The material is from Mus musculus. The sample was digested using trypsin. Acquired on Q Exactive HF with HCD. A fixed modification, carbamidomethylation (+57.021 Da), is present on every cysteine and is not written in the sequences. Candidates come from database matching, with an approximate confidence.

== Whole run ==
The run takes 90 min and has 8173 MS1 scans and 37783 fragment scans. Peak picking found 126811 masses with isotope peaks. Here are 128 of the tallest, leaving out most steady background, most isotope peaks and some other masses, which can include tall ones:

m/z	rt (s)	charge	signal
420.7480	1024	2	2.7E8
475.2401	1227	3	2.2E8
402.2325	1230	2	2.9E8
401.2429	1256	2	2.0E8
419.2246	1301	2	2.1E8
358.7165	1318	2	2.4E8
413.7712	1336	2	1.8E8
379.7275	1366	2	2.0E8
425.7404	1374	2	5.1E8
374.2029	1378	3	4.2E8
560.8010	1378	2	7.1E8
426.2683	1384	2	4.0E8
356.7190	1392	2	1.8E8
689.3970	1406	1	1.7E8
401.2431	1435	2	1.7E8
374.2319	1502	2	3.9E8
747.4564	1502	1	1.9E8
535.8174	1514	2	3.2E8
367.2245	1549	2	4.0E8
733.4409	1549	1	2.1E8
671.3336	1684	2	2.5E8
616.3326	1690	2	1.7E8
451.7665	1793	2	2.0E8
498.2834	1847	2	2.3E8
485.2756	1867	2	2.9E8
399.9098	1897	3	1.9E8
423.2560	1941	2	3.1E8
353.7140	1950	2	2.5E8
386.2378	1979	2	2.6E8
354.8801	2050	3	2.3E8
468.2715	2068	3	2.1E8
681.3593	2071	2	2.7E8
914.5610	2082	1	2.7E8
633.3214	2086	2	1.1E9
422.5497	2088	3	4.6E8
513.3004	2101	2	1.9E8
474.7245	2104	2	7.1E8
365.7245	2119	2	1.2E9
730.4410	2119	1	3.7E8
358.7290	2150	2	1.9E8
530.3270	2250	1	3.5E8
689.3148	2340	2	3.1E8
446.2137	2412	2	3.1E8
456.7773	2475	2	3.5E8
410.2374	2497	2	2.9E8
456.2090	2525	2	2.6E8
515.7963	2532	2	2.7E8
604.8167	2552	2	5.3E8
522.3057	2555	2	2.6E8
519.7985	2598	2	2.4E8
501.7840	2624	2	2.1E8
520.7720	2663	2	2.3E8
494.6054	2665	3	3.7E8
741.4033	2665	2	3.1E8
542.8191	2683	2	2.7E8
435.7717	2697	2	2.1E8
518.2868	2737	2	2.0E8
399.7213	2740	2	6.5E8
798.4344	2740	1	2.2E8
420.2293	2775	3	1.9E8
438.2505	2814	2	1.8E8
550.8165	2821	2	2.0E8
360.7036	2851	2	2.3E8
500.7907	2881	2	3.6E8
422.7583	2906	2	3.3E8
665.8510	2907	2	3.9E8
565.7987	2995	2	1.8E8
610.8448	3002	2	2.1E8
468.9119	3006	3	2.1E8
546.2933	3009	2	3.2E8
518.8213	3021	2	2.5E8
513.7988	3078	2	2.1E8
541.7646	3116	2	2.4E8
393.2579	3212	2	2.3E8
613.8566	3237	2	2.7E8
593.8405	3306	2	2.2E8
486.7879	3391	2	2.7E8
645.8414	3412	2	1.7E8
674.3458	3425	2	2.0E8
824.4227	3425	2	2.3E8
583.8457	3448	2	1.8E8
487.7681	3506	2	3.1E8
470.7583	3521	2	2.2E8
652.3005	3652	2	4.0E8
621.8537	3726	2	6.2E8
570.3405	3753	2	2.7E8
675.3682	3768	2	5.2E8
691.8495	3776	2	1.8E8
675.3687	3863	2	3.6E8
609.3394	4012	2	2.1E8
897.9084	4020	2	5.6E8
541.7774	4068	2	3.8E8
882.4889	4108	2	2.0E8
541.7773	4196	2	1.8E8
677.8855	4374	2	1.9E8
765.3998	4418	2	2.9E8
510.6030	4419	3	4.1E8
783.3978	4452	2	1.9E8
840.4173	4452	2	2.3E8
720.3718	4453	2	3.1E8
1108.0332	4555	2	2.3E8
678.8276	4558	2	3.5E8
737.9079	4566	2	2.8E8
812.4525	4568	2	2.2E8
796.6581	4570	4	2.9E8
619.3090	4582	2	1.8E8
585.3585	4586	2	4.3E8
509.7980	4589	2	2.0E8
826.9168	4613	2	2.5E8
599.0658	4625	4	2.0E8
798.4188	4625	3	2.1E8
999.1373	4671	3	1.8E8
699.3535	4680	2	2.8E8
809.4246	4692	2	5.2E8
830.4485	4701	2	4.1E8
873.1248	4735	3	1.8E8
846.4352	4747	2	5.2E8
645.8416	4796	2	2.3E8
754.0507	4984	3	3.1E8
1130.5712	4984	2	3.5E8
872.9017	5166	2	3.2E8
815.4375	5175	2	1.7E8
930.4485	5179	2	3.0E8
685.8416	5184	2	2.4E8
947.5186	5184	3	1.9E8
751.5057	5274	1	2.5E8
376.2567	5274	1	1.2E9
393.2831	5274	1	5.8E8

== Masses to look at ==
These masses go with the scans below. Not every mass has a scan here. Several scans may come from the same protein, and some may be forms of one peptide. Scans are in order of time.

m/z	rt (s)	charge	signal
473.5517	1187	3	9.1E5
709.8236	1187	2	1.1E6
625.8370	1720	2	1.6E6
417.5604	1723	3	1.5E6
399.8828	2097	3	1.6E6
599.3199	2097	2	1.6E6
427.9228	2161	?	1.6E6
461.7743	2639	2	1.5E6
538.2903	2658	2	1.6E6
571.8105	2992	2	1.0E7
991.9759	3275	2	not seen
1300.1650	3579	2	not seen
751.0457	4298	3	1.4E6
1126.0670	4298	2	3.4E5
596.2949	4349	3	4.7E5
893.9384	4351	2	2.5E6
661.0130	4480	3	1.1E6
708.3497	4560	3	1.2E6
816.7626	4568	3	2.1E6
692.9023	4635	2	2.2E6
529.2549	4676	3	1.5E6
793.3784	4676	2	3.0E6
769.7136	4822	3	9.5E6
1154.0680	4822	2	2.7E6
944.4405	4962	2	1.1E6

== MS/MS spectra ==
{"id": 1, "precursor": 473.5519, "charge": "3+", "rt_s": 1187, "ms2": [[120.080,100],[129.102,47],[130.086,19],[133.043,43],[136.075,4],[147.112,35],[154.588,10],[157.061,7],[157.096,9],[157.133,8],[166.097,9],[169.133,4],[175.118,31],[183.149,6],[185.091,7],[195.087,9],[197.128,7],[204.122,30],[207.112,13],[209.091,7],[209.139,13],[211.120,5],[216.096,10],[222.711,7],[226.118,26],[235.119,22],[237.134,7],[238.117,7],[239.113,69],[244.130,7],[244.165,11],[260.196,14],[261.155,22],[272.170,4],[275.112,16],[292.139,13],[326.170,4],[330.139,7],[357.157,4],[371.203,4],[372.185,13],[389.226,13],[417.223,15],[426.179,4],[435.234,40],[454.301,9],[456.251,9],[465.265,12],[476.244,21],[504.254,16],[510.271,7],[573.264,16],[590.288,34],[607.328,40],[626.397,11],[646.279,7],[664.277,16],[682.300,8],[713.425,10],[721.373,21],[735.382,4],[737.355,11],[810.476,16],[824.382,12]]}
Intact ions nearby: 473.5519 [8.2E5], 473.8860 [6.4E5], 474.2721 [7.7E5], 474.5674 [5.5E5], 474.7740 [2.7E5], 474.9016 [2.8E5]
First choice: HTPVCSFNSQNK
Probability correct: 0.99
Runners-up: -
Protein: Germinal-center associated nuclear protein (Mcm3ap, Q9WUU9)
Explained peaks: 120.080 is imm F, 129.102 is y1-H2O, 130.086 is y1-NH3, 133.043 is imm C(cam), 147.112 is y1, 169.133 is internal-PV-CO, 197.128 is internal-PV, 211.120 is a2, 216.096 is internal-SQ, 239.113 is b2, 244.130 is y2-NH3, 261.155 is y2, 330.139 is internal-NSQ, 357.157 is internal-PVC, 371.203 is y3-H2O, 372.185 is y3-NH3, 417.223 is b4-H2O, 435.234 is b4, 476.244 is y4, 573.264 is y5-NH3, 590.288 is y5, 682.300 is b6, 737.355 is y6, 824.382 is y7

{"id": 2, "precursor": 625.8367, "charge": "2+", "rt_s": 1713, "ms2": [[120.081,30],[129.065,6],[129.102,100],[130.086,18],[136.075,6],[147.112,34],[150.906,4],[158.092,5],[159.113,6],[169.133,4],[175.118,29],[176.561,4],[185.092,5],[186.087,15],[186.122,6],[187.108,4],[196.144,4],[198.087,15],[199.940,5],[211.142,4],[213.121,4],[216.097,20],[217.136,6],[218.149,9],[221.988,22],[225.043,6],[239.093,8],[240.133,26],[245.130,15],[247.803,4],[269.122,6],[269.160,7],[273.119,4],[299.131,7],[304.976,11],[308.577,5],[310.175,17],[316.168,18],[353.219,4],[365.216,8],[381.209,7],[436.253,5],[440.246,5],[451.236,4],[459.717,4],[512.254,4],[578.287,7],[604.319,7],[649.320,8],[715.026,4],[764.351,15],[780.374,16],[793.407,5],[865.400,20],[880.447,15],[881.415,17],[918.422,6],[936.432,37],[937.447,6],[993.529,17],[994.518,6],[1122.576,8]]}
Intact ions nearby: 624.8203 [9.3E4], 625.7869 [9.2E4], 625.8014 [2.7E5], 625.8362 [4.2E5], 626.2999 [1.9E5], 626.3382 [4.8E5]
First choice: KELSANTAAFAK
Probability correct: 0.99
Runners-up: -
Protein: Sorting nexin-2 (Snx2, Q9CWK8)
Explained peaks: 120.081 is imm F, 129.102 is y1-H2O, 130.086 is y1-NH3, 147.112 is y1, 218.149 is y2, 240.133 is b2-H2O, 273.119 is internal-SAN, 353.219 is b3-H2O, 365.216 is y3, 436.253 is y4, 440.246 is b4-H2O, 880.447 is y9, 993.529 is y10, 1122.576 is y11
Probably mixed in: AGSVATCQAVMR, charge 2, m/z 625.80; its peaks: 129.065 is b2, 175.118 is y1, 216.097 is b3, 604.319 is y5, 764.351 is y6, 865.400 is y7, 936.432 is y8

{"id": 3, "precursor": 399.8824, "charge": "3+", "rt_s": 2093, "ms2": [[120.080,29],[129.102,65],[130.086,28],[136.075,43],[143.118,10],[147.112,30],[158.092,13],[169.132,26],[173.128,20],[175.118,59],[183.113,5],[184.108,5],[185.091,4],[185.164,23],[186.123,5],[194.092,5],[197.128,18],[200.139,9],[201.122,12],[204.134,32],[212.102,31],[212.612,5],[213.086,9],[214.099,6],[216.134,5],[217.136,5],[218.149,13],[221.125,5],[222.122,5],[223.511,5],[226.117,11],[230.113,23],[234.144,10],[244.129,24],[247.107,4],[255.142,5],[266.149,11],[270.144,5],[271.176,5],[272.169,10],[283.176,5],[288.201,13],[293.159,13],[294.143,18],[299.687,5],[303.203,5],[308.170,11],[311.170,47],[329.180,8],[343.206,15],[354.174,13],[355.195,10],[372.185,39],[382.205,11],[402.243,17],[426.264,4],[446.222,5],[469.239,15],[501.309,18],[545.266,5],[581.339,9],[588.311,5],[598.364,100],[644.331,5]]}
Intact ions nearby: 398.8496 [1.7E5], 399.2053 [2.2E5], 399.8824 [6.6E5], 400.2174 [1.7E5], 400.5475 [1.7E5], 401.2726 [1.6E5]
First choice: N[Deamidated]KQPMPVNIR
Probability correct: 0.98
Runners-up: -
Protein: Chromatin target of PRMT1 protein (Chtop, Q9CY57)
Explained peaks: 158.092 is y1-NH3, 175.118 is y1, 216.134 is a2, 226.117 is b2-H2O, 244.129 is b2, 271.176 is y2-NH3, 288.201 is y2, 299.687 is y5++, 311.170 is internal-PVN, 354.174 is b3-H2O, 372.185 is b3, 402.243 is y3, 469.239 is b4, 501.309 is y4, 581.339 is y5-NH3, 598.364 is y5

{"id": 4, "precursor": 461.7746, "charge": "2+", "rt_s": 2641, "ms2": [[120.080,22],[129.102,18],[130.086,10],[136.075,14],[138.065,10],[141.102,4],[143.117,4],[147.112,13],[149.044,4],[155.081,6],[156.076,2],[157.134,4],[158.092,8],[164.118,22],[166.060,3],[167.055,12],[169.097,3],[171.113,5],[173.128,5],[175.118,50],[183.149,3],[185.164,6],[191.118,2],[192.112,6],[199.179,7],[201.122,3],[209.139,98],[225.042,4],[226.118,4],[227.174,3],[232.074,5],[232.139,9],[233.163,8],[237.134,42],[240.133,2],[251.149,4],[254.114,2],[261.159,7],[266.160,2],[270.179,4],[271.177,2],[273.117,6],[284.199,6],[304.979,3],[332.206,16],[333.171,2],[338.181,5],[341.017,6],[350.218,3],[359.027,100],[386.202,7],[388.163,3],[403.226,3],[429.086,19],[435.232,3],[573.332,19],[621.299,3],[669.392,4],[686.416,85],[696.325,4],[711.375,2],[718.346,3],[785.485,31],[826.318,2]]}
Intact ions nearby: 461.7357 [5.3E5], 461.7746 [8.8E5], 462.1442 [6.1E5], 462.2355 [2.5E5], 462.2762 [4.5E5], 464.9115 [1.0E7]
First choice: HVLGILDR
Probability correct: 0.99
Runners-up: -
Protein: A-kinase anchor protein 9 (Akap9, Q70FJ1)
Explained peaks: 143.117 is internal-LG-CO, 158.092 is y1-NH3, 171.113 is internal-LG, 175.118 is y1, 199.179 is internal-IL-CO, 209.139 is a2, 227.174 is internal-IL, 237.134 is b2, 270.179 is internal-VLG, 273.117 is y2-NH3, 332.206 is b3-H2O, 350.218 is b3, 386.202 is y3-NH3, 403.226 is y3, 573.332 is y5, 669.392 is y6-NH3, 686.416 is y6, 785.485 is y7

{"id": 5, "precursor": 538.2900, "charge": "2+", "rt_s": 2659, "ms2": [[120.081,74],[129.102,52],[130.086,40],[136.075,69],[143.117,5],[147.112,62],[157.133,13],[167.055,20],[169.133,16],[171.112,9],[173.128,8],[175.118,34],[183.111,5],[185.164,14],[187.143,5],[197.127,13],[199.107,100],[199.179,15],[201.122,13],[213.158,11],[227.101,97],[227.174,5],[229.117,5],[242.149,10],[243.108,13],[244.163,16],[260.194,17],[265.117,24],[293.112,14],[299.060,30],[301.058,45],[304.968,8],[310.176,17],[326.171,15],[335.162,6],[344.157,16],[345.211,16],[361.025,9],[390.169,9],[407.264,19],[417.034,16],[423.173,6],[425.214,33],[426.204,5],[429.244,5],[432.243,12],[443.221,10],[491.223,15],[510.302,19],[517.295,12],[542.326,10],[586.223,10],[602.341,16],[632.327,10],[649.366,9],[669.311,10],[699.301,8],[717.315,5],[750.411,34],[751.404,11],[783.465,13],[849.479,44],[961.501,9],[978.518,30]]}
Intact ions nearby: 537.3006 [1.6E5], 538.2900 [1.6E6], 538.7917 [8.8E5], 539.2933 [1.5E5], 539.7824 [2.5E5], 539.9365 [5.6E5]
First choice: YELQLANPK
Probability correct: 0.70
Runners-up: -
Protein: Pre-mRNA-processing-splicing factor 8 (Prpf8, Q99PV0), if the peptide is right
Explained peaks: 129.102 is y1-H2O, 130.086 is y1-NH3, 136.075 is imm Y, 147.112 is y1, 244.163 is y2, 265.117 is a2, 293.112 is b2, 429.244 is y4, 542.326 is y5, 783.465 is y7

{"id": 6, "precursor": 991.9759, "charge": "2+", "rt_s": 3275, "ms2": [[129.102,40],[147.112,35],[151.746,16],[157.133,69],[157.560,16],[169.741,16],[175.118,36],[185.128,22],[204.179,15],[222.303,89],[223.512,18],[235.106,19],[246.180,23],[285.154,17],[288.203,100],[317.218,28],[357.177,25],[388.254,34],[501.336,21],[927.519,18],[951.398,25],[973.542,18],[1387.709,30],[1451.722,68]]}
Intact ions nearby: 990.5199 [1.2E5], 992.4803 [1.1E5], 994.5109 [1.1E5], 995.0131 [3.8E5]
First choice: ALGDSSPSQAM[Oxidation]QEYIAAVK at M+1
Probability correct: 0.90
Runners-up: -
Protein: Acyl-CoA-binding domain-containing protein 6 (Acbd6, Q9D061)
Explained peaks: 129.102 is y1-H2O, 147.112 is y1, 157.133 is a2, 185.128 is b2, 246.180 is y2, 317.218 is y3, 357.177 is b4, 388.254 is y4, 501.336 is y5, 1387.709 is y13-CH4SO, 1451.722 is y13

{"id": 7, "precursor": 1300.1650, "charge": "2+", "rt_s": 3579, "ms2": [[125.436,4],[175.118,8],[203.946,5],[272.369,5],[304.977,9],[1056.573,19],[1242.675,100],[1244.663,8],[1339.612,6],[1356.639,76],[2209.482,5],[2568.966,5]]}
First choice: not identified

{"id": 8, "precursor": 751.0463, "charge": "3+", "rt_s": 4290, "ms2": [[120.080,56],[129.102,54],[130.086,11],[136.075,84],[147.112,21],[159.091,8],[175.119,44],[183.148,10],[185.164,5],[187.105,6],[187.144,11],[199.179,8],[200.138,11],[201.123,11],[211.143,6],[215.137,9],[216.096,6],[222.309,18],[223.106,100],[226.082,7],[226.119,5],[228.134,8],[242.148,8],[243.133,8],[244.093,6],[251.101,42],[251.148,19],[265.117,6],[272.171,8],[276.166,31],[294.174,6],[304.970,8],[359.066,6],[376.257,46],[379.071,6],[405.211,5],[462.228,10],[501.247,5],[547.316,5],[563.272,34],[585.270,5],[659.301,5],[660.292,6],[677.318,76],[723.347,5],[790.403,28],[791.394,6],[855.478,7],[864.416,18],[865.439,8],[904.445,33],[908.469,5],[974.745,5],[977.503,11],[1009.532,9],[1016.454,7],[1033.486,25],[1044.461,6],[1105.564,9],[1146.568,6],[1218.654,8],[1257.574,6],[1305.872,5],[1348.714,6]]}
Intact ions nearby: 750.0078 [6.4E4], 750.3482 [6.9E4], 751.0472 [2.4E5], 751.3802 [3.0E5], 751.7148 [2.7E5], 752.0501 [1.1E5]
First choice: SYYTVHLLQLENINTGETR
Probability correct: 0.99
Runners-up: -
Protein: Tyrosine-protein phosphatase non-receptor type 2 (Ptpn2, Q06180)
Explained peaks: 136.075 is imm Y, 175.119 is y1, 200.138 is internal-NI-CO, 201.123 is internal-TV, 215.137 is internal-LE-CO, 216.096 is internal-NT, 223.106 is a2, 226.082 is internal-EN-H2O, 228.134 is internal-NI, 242.148 is internal-LQ, 243.133 is internal-LE, 244.093 is internal-EN, 251.101 is b2, 251.148 is internal-HL, 265.117 is internal-YT, 276.166 is y2, 405.211 is y3, 462.228 is y4, 501.247 is internal-YTVH, 563.272 is y5, 659.301 is y6-H2O, 660.292 is y6-NH3, 677.318 is y6, 790.403 is y7, 864.416 is b7, 904.445 is y8, 977.503 is b8, 1016.454 is y9-NH3, 1033.486 is y9, 1105.564 is b9, 1146.568 is y10, 1218.654 is b10

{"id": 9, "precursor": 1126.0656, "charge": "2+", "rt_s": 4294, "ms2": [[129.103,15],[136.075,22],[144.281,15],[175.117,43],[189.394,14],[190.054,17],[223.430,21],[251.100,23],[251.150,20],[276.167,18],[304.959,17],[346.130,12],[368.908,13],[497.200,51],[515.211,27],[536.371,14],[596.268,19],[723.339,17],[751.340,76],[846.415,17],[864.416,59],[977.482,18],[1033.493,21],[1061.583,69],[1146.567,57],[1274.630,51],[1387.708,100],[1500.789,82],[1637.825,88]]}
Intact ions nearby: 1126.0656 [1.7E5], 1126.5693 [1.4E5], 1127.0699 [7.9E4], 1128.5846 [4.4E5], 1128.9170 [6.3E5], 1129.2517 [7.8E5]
The same neutral mass as scan 8, at another charge and at about the same time. Shared peaks include that scan's b2, b7, y1, y2, y9 and y10.
First choice: SYYTVHLLQLENINTGETR
Probability correct: 0.99
Runners-up: -
Protein: Tyrosine-protein phosphatase non-receptor type 2 (Ptpn2, Q06180)
Explained peaks: 136.075 is imm Y, 175.117 is y1, 251.100 is b2, 251.150 is internal-HL, 276.167 is y2, 497.200 is b4-H2O, 515.211 is b4, 596.268 is b5-H2O, 723.339 is a6, 751.340 is b6, 846.415 is b7-H2O, 864.416 is b7, 1033.493 is y9, 1146.567 is y10, 1274.630 is y11, 1387.708 is y12, 1500.789 is y13, 1637.825 is y14

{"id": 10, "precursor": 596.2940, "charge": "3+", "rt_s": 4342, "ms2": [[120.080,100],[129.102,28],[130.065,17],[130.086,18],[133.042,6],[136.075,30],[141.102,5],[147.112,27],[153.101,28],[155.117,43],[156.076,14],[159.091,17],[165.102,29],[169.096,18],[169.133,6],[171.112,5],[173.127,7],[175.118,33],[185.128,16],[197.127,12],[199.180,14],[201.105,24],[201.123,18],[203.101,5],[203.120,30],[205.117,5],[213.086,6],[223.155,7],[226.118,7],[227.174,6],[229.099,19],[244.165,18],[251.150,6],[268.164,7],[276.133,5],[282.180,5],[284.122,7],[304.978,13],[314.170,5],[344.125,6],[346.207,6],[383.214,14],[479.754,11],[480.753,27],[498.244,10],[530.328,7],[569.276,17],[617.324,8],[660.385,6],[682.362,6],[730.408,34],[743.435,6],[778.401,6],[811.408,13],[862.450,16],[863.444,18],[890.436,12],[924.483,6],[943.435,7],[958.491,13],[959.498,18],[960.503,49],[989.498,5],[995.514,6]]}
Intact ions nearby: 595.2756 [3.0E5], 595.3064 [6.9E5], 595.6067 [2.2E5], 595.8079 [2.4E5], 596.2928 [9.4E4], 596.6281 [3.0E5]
First choice: ISPDAWQVCAEALAQK
Probability correct: 0.90
Runners-up: -
Protein: Exportin-T (Xpot, Q9CRT8)
Explained peaks: 129.102 is y1-H2O, 130.086 is y1-NH3, 133.042 is imm C(cam), 147.112 is y1, 159.091 is imm W, 173.127 is a2, 201.123 is b2, 346.207 is y3, 530.328 is y5, 730.408 is y7, 890.436 is y8, 989.498 is y9

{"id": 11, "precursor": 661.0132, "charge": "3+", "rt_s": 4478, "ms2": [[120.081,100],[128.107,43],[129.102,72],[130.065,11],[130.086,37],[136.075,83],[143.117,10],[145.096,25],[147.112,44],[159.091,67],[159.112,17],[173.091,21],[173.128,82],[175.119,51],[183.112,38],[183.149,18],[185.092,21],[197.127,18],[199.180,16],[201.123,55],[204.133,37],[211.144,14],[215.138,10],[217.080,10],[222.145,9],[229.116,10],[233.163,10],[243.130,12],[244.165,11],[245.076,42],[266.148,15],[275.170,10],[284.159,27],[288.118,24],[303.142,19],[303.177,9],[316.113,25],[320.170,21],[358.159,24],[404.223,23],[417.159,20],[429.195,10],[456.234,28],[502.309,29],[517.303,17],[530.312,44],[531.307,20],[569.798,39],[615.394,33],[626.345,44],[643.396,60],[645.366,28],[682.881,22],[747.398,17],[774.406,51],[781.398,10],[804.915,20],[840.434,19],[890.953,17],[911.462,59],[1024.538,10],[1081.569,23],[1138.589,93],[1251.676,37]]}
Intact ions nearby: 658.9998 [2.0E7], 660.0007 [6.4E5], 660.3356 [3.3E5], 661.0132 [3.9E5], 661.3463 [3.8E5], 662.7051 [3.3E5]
First choice: VTTADELLGGLHEQLTQR
Probability correct: 0.99
Runners-up: -
Protein: A-kinase anchor protein 9 (Akap9, Q70FJ1)
Explained peaks: 145.096 is internal-TA-CO, 173.091 is internal-TA, 173.128 is a2, 175.119 is y1, 183.112 is b2-H2O, 197.127 is internal-LT-H2O, 201.123 is b2, 215.138 is internal-LT, 217.080 is internal-DE-CO, 243.130 is internal-EL, 245.076 is internal-DE, 284.159 is b3-H2O, 288.118 is internal-TAD, 303.177 is y2, 316.113 is internal-ADE, 358.159 is internal-DEL, 404.223 is y3, 417.159 is internal-TADE, 429.195 is internal-ADEL, 456.234 is y7++, 517.303 is y4, 569.798 is y10++, 626.345 is y11++, 645.366 is y5, 682.881 is y12++, 747.398 is y13++, 774.406 is y6, 804.915 is y14++, 840.434 is y15++, 890.953 is y16++, 911.462 is y7, 1024.538 is y8, 1081.569 is y9, 1138.589 is y10, 1251.676 is y11

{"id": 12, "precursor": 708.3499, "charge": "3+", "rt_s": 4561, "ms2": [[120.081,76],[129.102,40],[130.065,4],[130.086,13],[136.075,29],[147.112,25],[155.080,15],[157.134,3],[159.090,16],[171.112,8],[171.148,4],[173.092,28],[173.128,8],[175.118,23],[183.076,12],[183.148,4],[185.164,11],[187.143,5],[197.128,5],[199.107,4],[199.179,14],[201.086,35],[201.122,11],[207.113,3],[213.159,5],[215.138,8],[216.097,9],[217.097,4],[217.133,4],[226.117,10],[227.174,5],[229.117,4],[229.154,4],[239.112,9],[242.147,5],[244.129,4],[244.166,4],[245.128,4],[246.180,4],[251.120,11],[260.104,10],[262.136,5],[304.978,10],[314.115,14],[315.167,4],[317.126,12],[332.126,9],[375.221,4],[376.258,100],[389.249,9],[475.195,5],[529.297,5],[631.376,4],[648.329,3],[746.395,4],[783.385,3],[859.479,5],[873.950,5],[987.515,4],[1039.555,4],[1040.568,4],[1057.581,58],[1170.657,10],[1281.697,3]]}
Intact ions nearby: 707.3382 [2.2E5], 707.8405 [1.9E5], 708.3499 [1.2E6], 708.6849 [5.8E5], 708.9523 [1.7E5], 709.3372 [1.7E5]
First choice: EAMFSAGMQLPTLDEINKK
Probability correct: 0.99
Runners-up: -
Protein: RNA polymerase-associated protein RTF1 homolog (Rtf1, A2AQ19)
Explained peaks: 120.081 is imm F, 129.102 is y1-H2O, 130.086 is y1-NH3, 147.112 is y1, 173.092 is a2, 183.076 is b2-H2O, 201.086 is b2, 216.097 is internal-SAG, 260.104 is internal-AGM, 314.115 is b3-H2O, 317.126 is internal-GMQ, 332.126 is b3, 389.249 is y3, 529.297 is y9++, 631.376 is y5, 746.395 is y6, 859.479 is y7, 1040.568 is y9-NH3, 1057.581 is y9, 1170.657 is y10, 1281.697 is y11-NH3

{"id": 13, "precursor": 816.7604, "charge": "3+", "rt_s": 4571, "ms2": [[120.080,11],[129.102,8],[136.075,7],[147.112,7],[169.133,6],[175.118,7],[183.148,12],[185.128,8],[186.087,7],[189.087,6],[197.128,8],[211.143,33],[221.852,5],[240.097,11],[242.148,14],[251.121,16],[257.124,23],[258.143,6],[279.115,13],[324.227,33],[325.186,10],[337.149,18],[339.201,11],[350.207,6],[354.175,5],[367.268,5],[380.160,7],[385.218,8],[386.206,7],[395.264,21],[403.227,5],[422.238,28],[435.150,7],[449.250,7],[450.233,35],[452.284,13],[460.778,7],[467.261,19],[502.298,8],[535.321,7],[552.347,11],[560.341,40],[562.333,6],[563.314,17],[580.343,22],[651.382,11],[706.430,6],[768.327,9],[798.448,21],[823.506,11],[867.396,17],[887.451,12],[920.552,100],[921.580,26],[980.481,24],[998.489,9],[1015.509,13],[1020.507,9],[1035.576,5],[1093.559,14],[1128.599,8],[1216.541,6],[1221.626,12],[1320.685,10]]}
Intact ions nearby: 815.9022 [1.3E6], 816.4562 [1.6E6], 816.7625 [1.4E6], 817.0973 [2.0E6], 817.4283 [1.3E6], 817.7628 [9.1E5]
First choice: AEMLDHAVLLQVIQEQQVQQK
Probability correct: 0.99
Runners-up: -
Protein: Solute carrier family 38 member 10 (Slc38a10, Q5I012)
Explained peaks: 129.102 is y1-H2O, 147.112 is y1, 258.143 is y2-NH3, 385.218 is y3-H2O, 386.206 is y3-NH3, 403.227 is y3, 502.298 is y4, 768.327 is b7, 867.396 is b8, 887.451 is y7, 980.481 is b9, 998.489 is y8-NH3, 1015.509 is y8, 1093.559 is b10, 1128.599 is y9, 1221.626 is b11, 1320.685 is b12

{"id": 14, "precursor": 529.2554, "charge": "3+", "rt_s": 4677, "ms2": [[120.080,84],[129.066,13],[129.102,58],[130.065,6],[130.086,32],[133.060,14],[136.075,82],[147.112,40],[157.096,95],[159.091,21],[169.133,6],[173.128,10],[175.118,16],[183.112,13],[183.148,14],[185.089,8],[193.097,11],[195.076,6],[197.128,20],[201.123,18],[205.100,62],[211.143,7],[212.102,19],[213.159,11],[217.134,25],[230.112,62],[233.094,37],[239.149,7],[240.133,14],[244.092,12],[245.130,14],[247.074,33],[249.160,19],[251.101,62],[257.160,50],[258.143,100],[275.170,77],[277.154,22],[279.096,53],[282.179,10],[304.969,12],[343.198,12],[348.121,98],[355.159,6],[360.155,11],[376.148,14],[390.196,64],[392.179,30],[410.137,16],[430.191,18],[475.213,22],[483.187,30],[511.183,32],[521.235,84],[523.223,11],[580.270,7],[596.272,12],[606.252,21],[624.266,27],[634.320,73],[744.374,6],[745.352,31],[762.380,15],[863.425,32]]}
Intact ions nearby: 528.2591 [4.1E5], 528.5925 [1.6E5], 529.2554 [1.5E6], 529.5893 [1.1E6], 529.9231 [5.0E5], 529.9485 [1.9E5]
First choice: TMDYLVTQIMDQK
Probability correct: 0.99
Runners-up: -
Protein: Germinal-center associated nuclear protein (Mcm3ap, Q9WUU9)
Explained peaks: 129.102 is y1-H2O, 130.086 is y1-NH3, 136.075 is imm Y, 147.112 is y1, 173.128 is internal-VT-CO, 183.112 is internal-VT-H2O, 201.123 is internal-VT, 205.100 is a2, 212.102 is internal-TQ-H2O, 213.159 is internal-LV, 217.134 is internal-IM-CO, 230.112 is internal-TQ, 233.094 is b2, 244.092 is internal-DQ, 245.130 is internal-IM, 247.074 is internal-MD, 249.160 is internal-YL-CO, 251.101 is internal-DY-CO, 257.160 is y2-H2O, 258.143 is y2-NH3, 275.170 is y2, 277.154 is internal-YL, 279.096 is internal-DY, 343.198 is internal-TQI, 348.121 is b3, 360.155 is internal-IMD, 390.196 is y3, 392.179 is internal-DYL, 410.137 is internal-MDY, 483.187 is a4, 511.183 is b4, 521.235 is y4, 523.223 is internal-MDYL, 596.272 is a5, 606.252 is b5-H2O, 624.266 is b5, 634.320 is y5, 744.374 is y6-H2O, 745.352 is y6-NH3, 762.380 is y6, 863.425 is y7

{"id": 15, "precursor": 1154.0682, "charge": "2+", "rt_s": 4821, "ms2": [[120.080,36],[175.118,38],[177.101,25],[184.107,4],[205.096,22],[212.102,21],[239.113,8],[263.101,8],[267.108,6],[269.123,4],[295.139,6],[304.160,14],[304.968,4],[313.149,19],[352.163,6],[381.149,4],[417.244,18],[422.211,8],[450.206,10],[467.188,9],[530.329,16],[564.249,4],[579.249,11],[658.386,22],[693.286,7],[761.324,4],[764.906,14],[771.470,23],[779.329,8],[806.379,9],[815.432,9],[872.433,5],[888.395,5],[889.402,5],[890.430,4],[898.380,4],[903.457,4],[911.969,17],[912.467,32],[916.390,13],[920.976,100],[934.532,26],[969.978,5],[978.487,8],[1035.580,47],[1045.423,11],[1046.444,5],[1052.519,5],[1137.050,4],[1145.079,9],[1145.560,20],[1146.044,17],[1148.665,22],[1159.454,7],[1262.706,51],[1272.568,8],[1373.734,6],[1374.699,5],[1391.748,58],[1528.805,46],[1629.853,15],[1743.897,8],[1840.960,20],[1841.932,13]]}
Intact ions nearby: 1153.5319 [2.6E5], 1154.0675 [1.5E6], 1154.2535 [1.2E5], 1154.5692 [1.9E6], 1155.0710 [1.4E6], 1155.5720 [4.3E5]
First choice: GFFDPNTHENLTYLQLLER
Probability correct: 0.99
Runners-up: -
Protein: Plectin (Plec, Q9QXS1) (or a close relative)
Explained peaks: 120.080 is imm F, 175.118 is y1, 177.101 is a2, 184.107 is internal-PN-CO, 205.096 is b2, 212.102 is internal-PN, 239.113 is internal-TH, 263.101 is internal-FD, 267.108 is internal-HE, 295.139 is internal-PNT-H2O, 304.160 is y2, 313.149 is internal-PNT, 352.163 is b3, 381.149 is internal-HEN, 417.244 is y3, 450.206 is internal-PNTH, 467.188 is b4, 530.329 is y4, 564.249 is b5, 579.249 is internal-PNTHE, 658.386 is y5, 761.324 is b7-H2O, 764.906 is y12++, 771.470 is y6, 779.329 is b7, 815.432 is y13++, 888.395 is a8, 889.402 is b15++, 898.380 is b8-H2O, 911.969 is y15-H2O++, 912.467 is y15-NH3++, 916.390 is b8, 920.976 is y15++, 934.532 is y7, 969.978 is y16-NH3++, 978.487 is y16++, 1035.580 is y8, 1145.560 is precursor-NH3++, 1148.665 is y9, 1262.706 is y10, 1272.568 is b11, 1373.734 is y11-H2O, 1391.748 is y11, 1528.805 is y12, 1629.853 is y13, 1743.897 is y14, 1840.960 is y15

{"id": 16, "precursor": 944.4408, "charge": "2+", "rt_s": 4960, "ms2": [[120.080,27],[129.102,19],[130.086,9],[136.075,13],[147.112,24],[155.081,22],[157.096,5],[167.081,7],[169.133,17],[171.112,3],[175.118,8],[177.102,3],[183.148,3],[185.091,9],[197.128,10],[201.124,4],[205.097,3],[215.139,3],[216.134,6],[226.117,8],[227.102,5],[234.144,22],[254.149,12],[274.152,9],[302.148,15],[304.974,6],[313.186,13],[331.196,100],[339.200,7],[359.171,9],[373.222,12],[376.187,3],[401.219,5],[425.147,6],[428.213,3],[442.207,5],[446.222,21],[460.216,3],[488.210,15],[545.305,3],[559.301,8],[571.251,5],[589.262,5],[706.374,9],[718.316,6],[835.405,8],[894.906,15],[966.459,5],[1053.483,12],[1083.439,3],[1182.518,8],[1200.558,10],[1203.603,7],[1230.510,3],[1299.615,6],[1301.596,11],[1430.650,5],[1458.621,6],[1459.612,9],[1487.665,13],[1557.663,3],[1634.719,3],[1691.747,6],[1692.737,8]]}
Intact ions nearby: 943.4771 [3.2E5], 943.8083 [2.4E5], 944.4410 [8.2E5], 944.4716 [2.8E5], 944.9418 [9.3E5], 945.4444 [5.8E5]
First choice: VPGFGETFSMEFLDPSK
Probability correct: 0.99
Runners-up: -
Protein: Lysosomal phospholipase A and acyltransferase (Pla2g15, Q8VEB4)
Explained peaks: 120.080 is imm F, 129.102 is y1-H2O, 130.086 is y1-NH3, 147.112 is y1, 155.081 is internal-PG, 157.096 is internal-PS-CO, 167.081 is internal-PS-H2O, 169.133 is a2, 177.102 is internal-GF-CO, 185.091 is internal-PS, 197.128 is b2, 205.097 is internal-GF, 216.134 is y2-H2O, 234.144 is y2, 254.149 is b3, 302.148 is internal-PGF, 313.186 is y3-H2O, 331.196 is y3, 359.171 is internal-PGFG, 373.222 is a4, 376.187 is internal-FLD, 401.219 is b4, 428.213 is y4-H2O, 446.222 is y4, 488.210 is internal-PGFGE, 559.301 is y5, 589.262 is internal-PGFGET, 706.374 is y6, 835.405 is b8, 894.906 is y16++, 966.459 is y8, 1053.483 is b10, 1182.518 is b11, 1200.558 is y10, 1301.596 is y11, 1430.650 is y12, 1487.665 is y13, 1557.663 is b14, 1634.719 is y14, 1691.747 is y15, 1692.737 is y15 M+1

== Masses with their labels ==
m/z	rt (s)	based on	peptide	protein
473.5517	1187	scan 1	HTPVCSFNSQNK	Mcm3ap
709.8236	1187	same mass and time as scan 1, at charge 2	HTPVCSFNSQNK	Mcm3ap
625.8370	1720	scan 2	KELSANTAAFAK	Snx2
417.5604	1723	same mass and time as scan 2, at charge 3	KELSANTAAFAK	Snx2
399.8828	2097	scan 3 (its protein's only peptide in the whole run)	N[Deamidated]KQPMPVNIR	Chtop (rests on one peptide)
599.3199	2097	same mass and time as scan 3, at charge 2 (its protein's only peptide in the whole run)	N[Deamidated]KQPMPVNIR	Chtop (rests on one peptide)
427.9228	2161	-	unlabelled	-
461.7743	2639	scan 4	HVLGILDR	Akap9
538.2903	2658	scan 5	YELQLANPK (uncertain)	Prpf8, if the peptide is right
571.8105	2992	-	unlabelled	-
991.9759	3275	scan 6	ALGDSSPSQAM[Oxidation]QEYIAAVK at M+1	Acbd6
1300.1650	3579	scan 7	unlabelled	-
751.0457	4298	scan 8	SYYTVHLLQLENINTGETR	Ptpn2
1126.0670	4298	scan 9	SYYTVHLLQLENINTGETR	Ptpn2
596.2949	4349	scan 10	ISPDAWQVCAEALAQK	Xpot
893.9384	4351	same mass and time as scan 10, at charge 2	ISPDAWQVCAEALAQK	Xpot
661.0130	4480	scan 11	VTTADELLGGLHEQLTQR	Akap9
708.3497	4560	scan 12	EAMFSAGMQLPTLDEINKK	Rtf1
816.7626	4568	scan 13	AEMLDHAVLLQVIQEQQVQQK	Slc38a10
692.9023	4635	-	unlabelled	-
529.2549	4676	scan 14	TMDYLVTQIMDQK	Mcm3ap
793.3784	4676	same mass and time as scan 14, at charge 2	TMDYLVTQIMDQK	Mcm3ap
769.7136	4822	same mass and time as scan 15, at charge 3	GFFDPNTHENLTYLQLLER	Plec (or a close relative)
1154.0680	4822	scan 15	GFFDPNTHENLTYLQLLER	Plec (or a close relative)
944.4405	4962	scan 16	VPGFGETFSMEFLDPSK	Pla2g15

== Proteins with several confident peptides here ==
- Scans 1 and 14: 2 peptides of Germinal-center associated nuclear protein (Mcm3ap, Q9WUU9). These scans cover residues 693-705 and 970-981 of its 1971 residues.
- Scans 4 and 11: 2 peptides of A-kinase anchor protein 9 (Akap9, Q70FJ1). These scans cover residues 331-348 and 1713-1720 of its 3797 residues.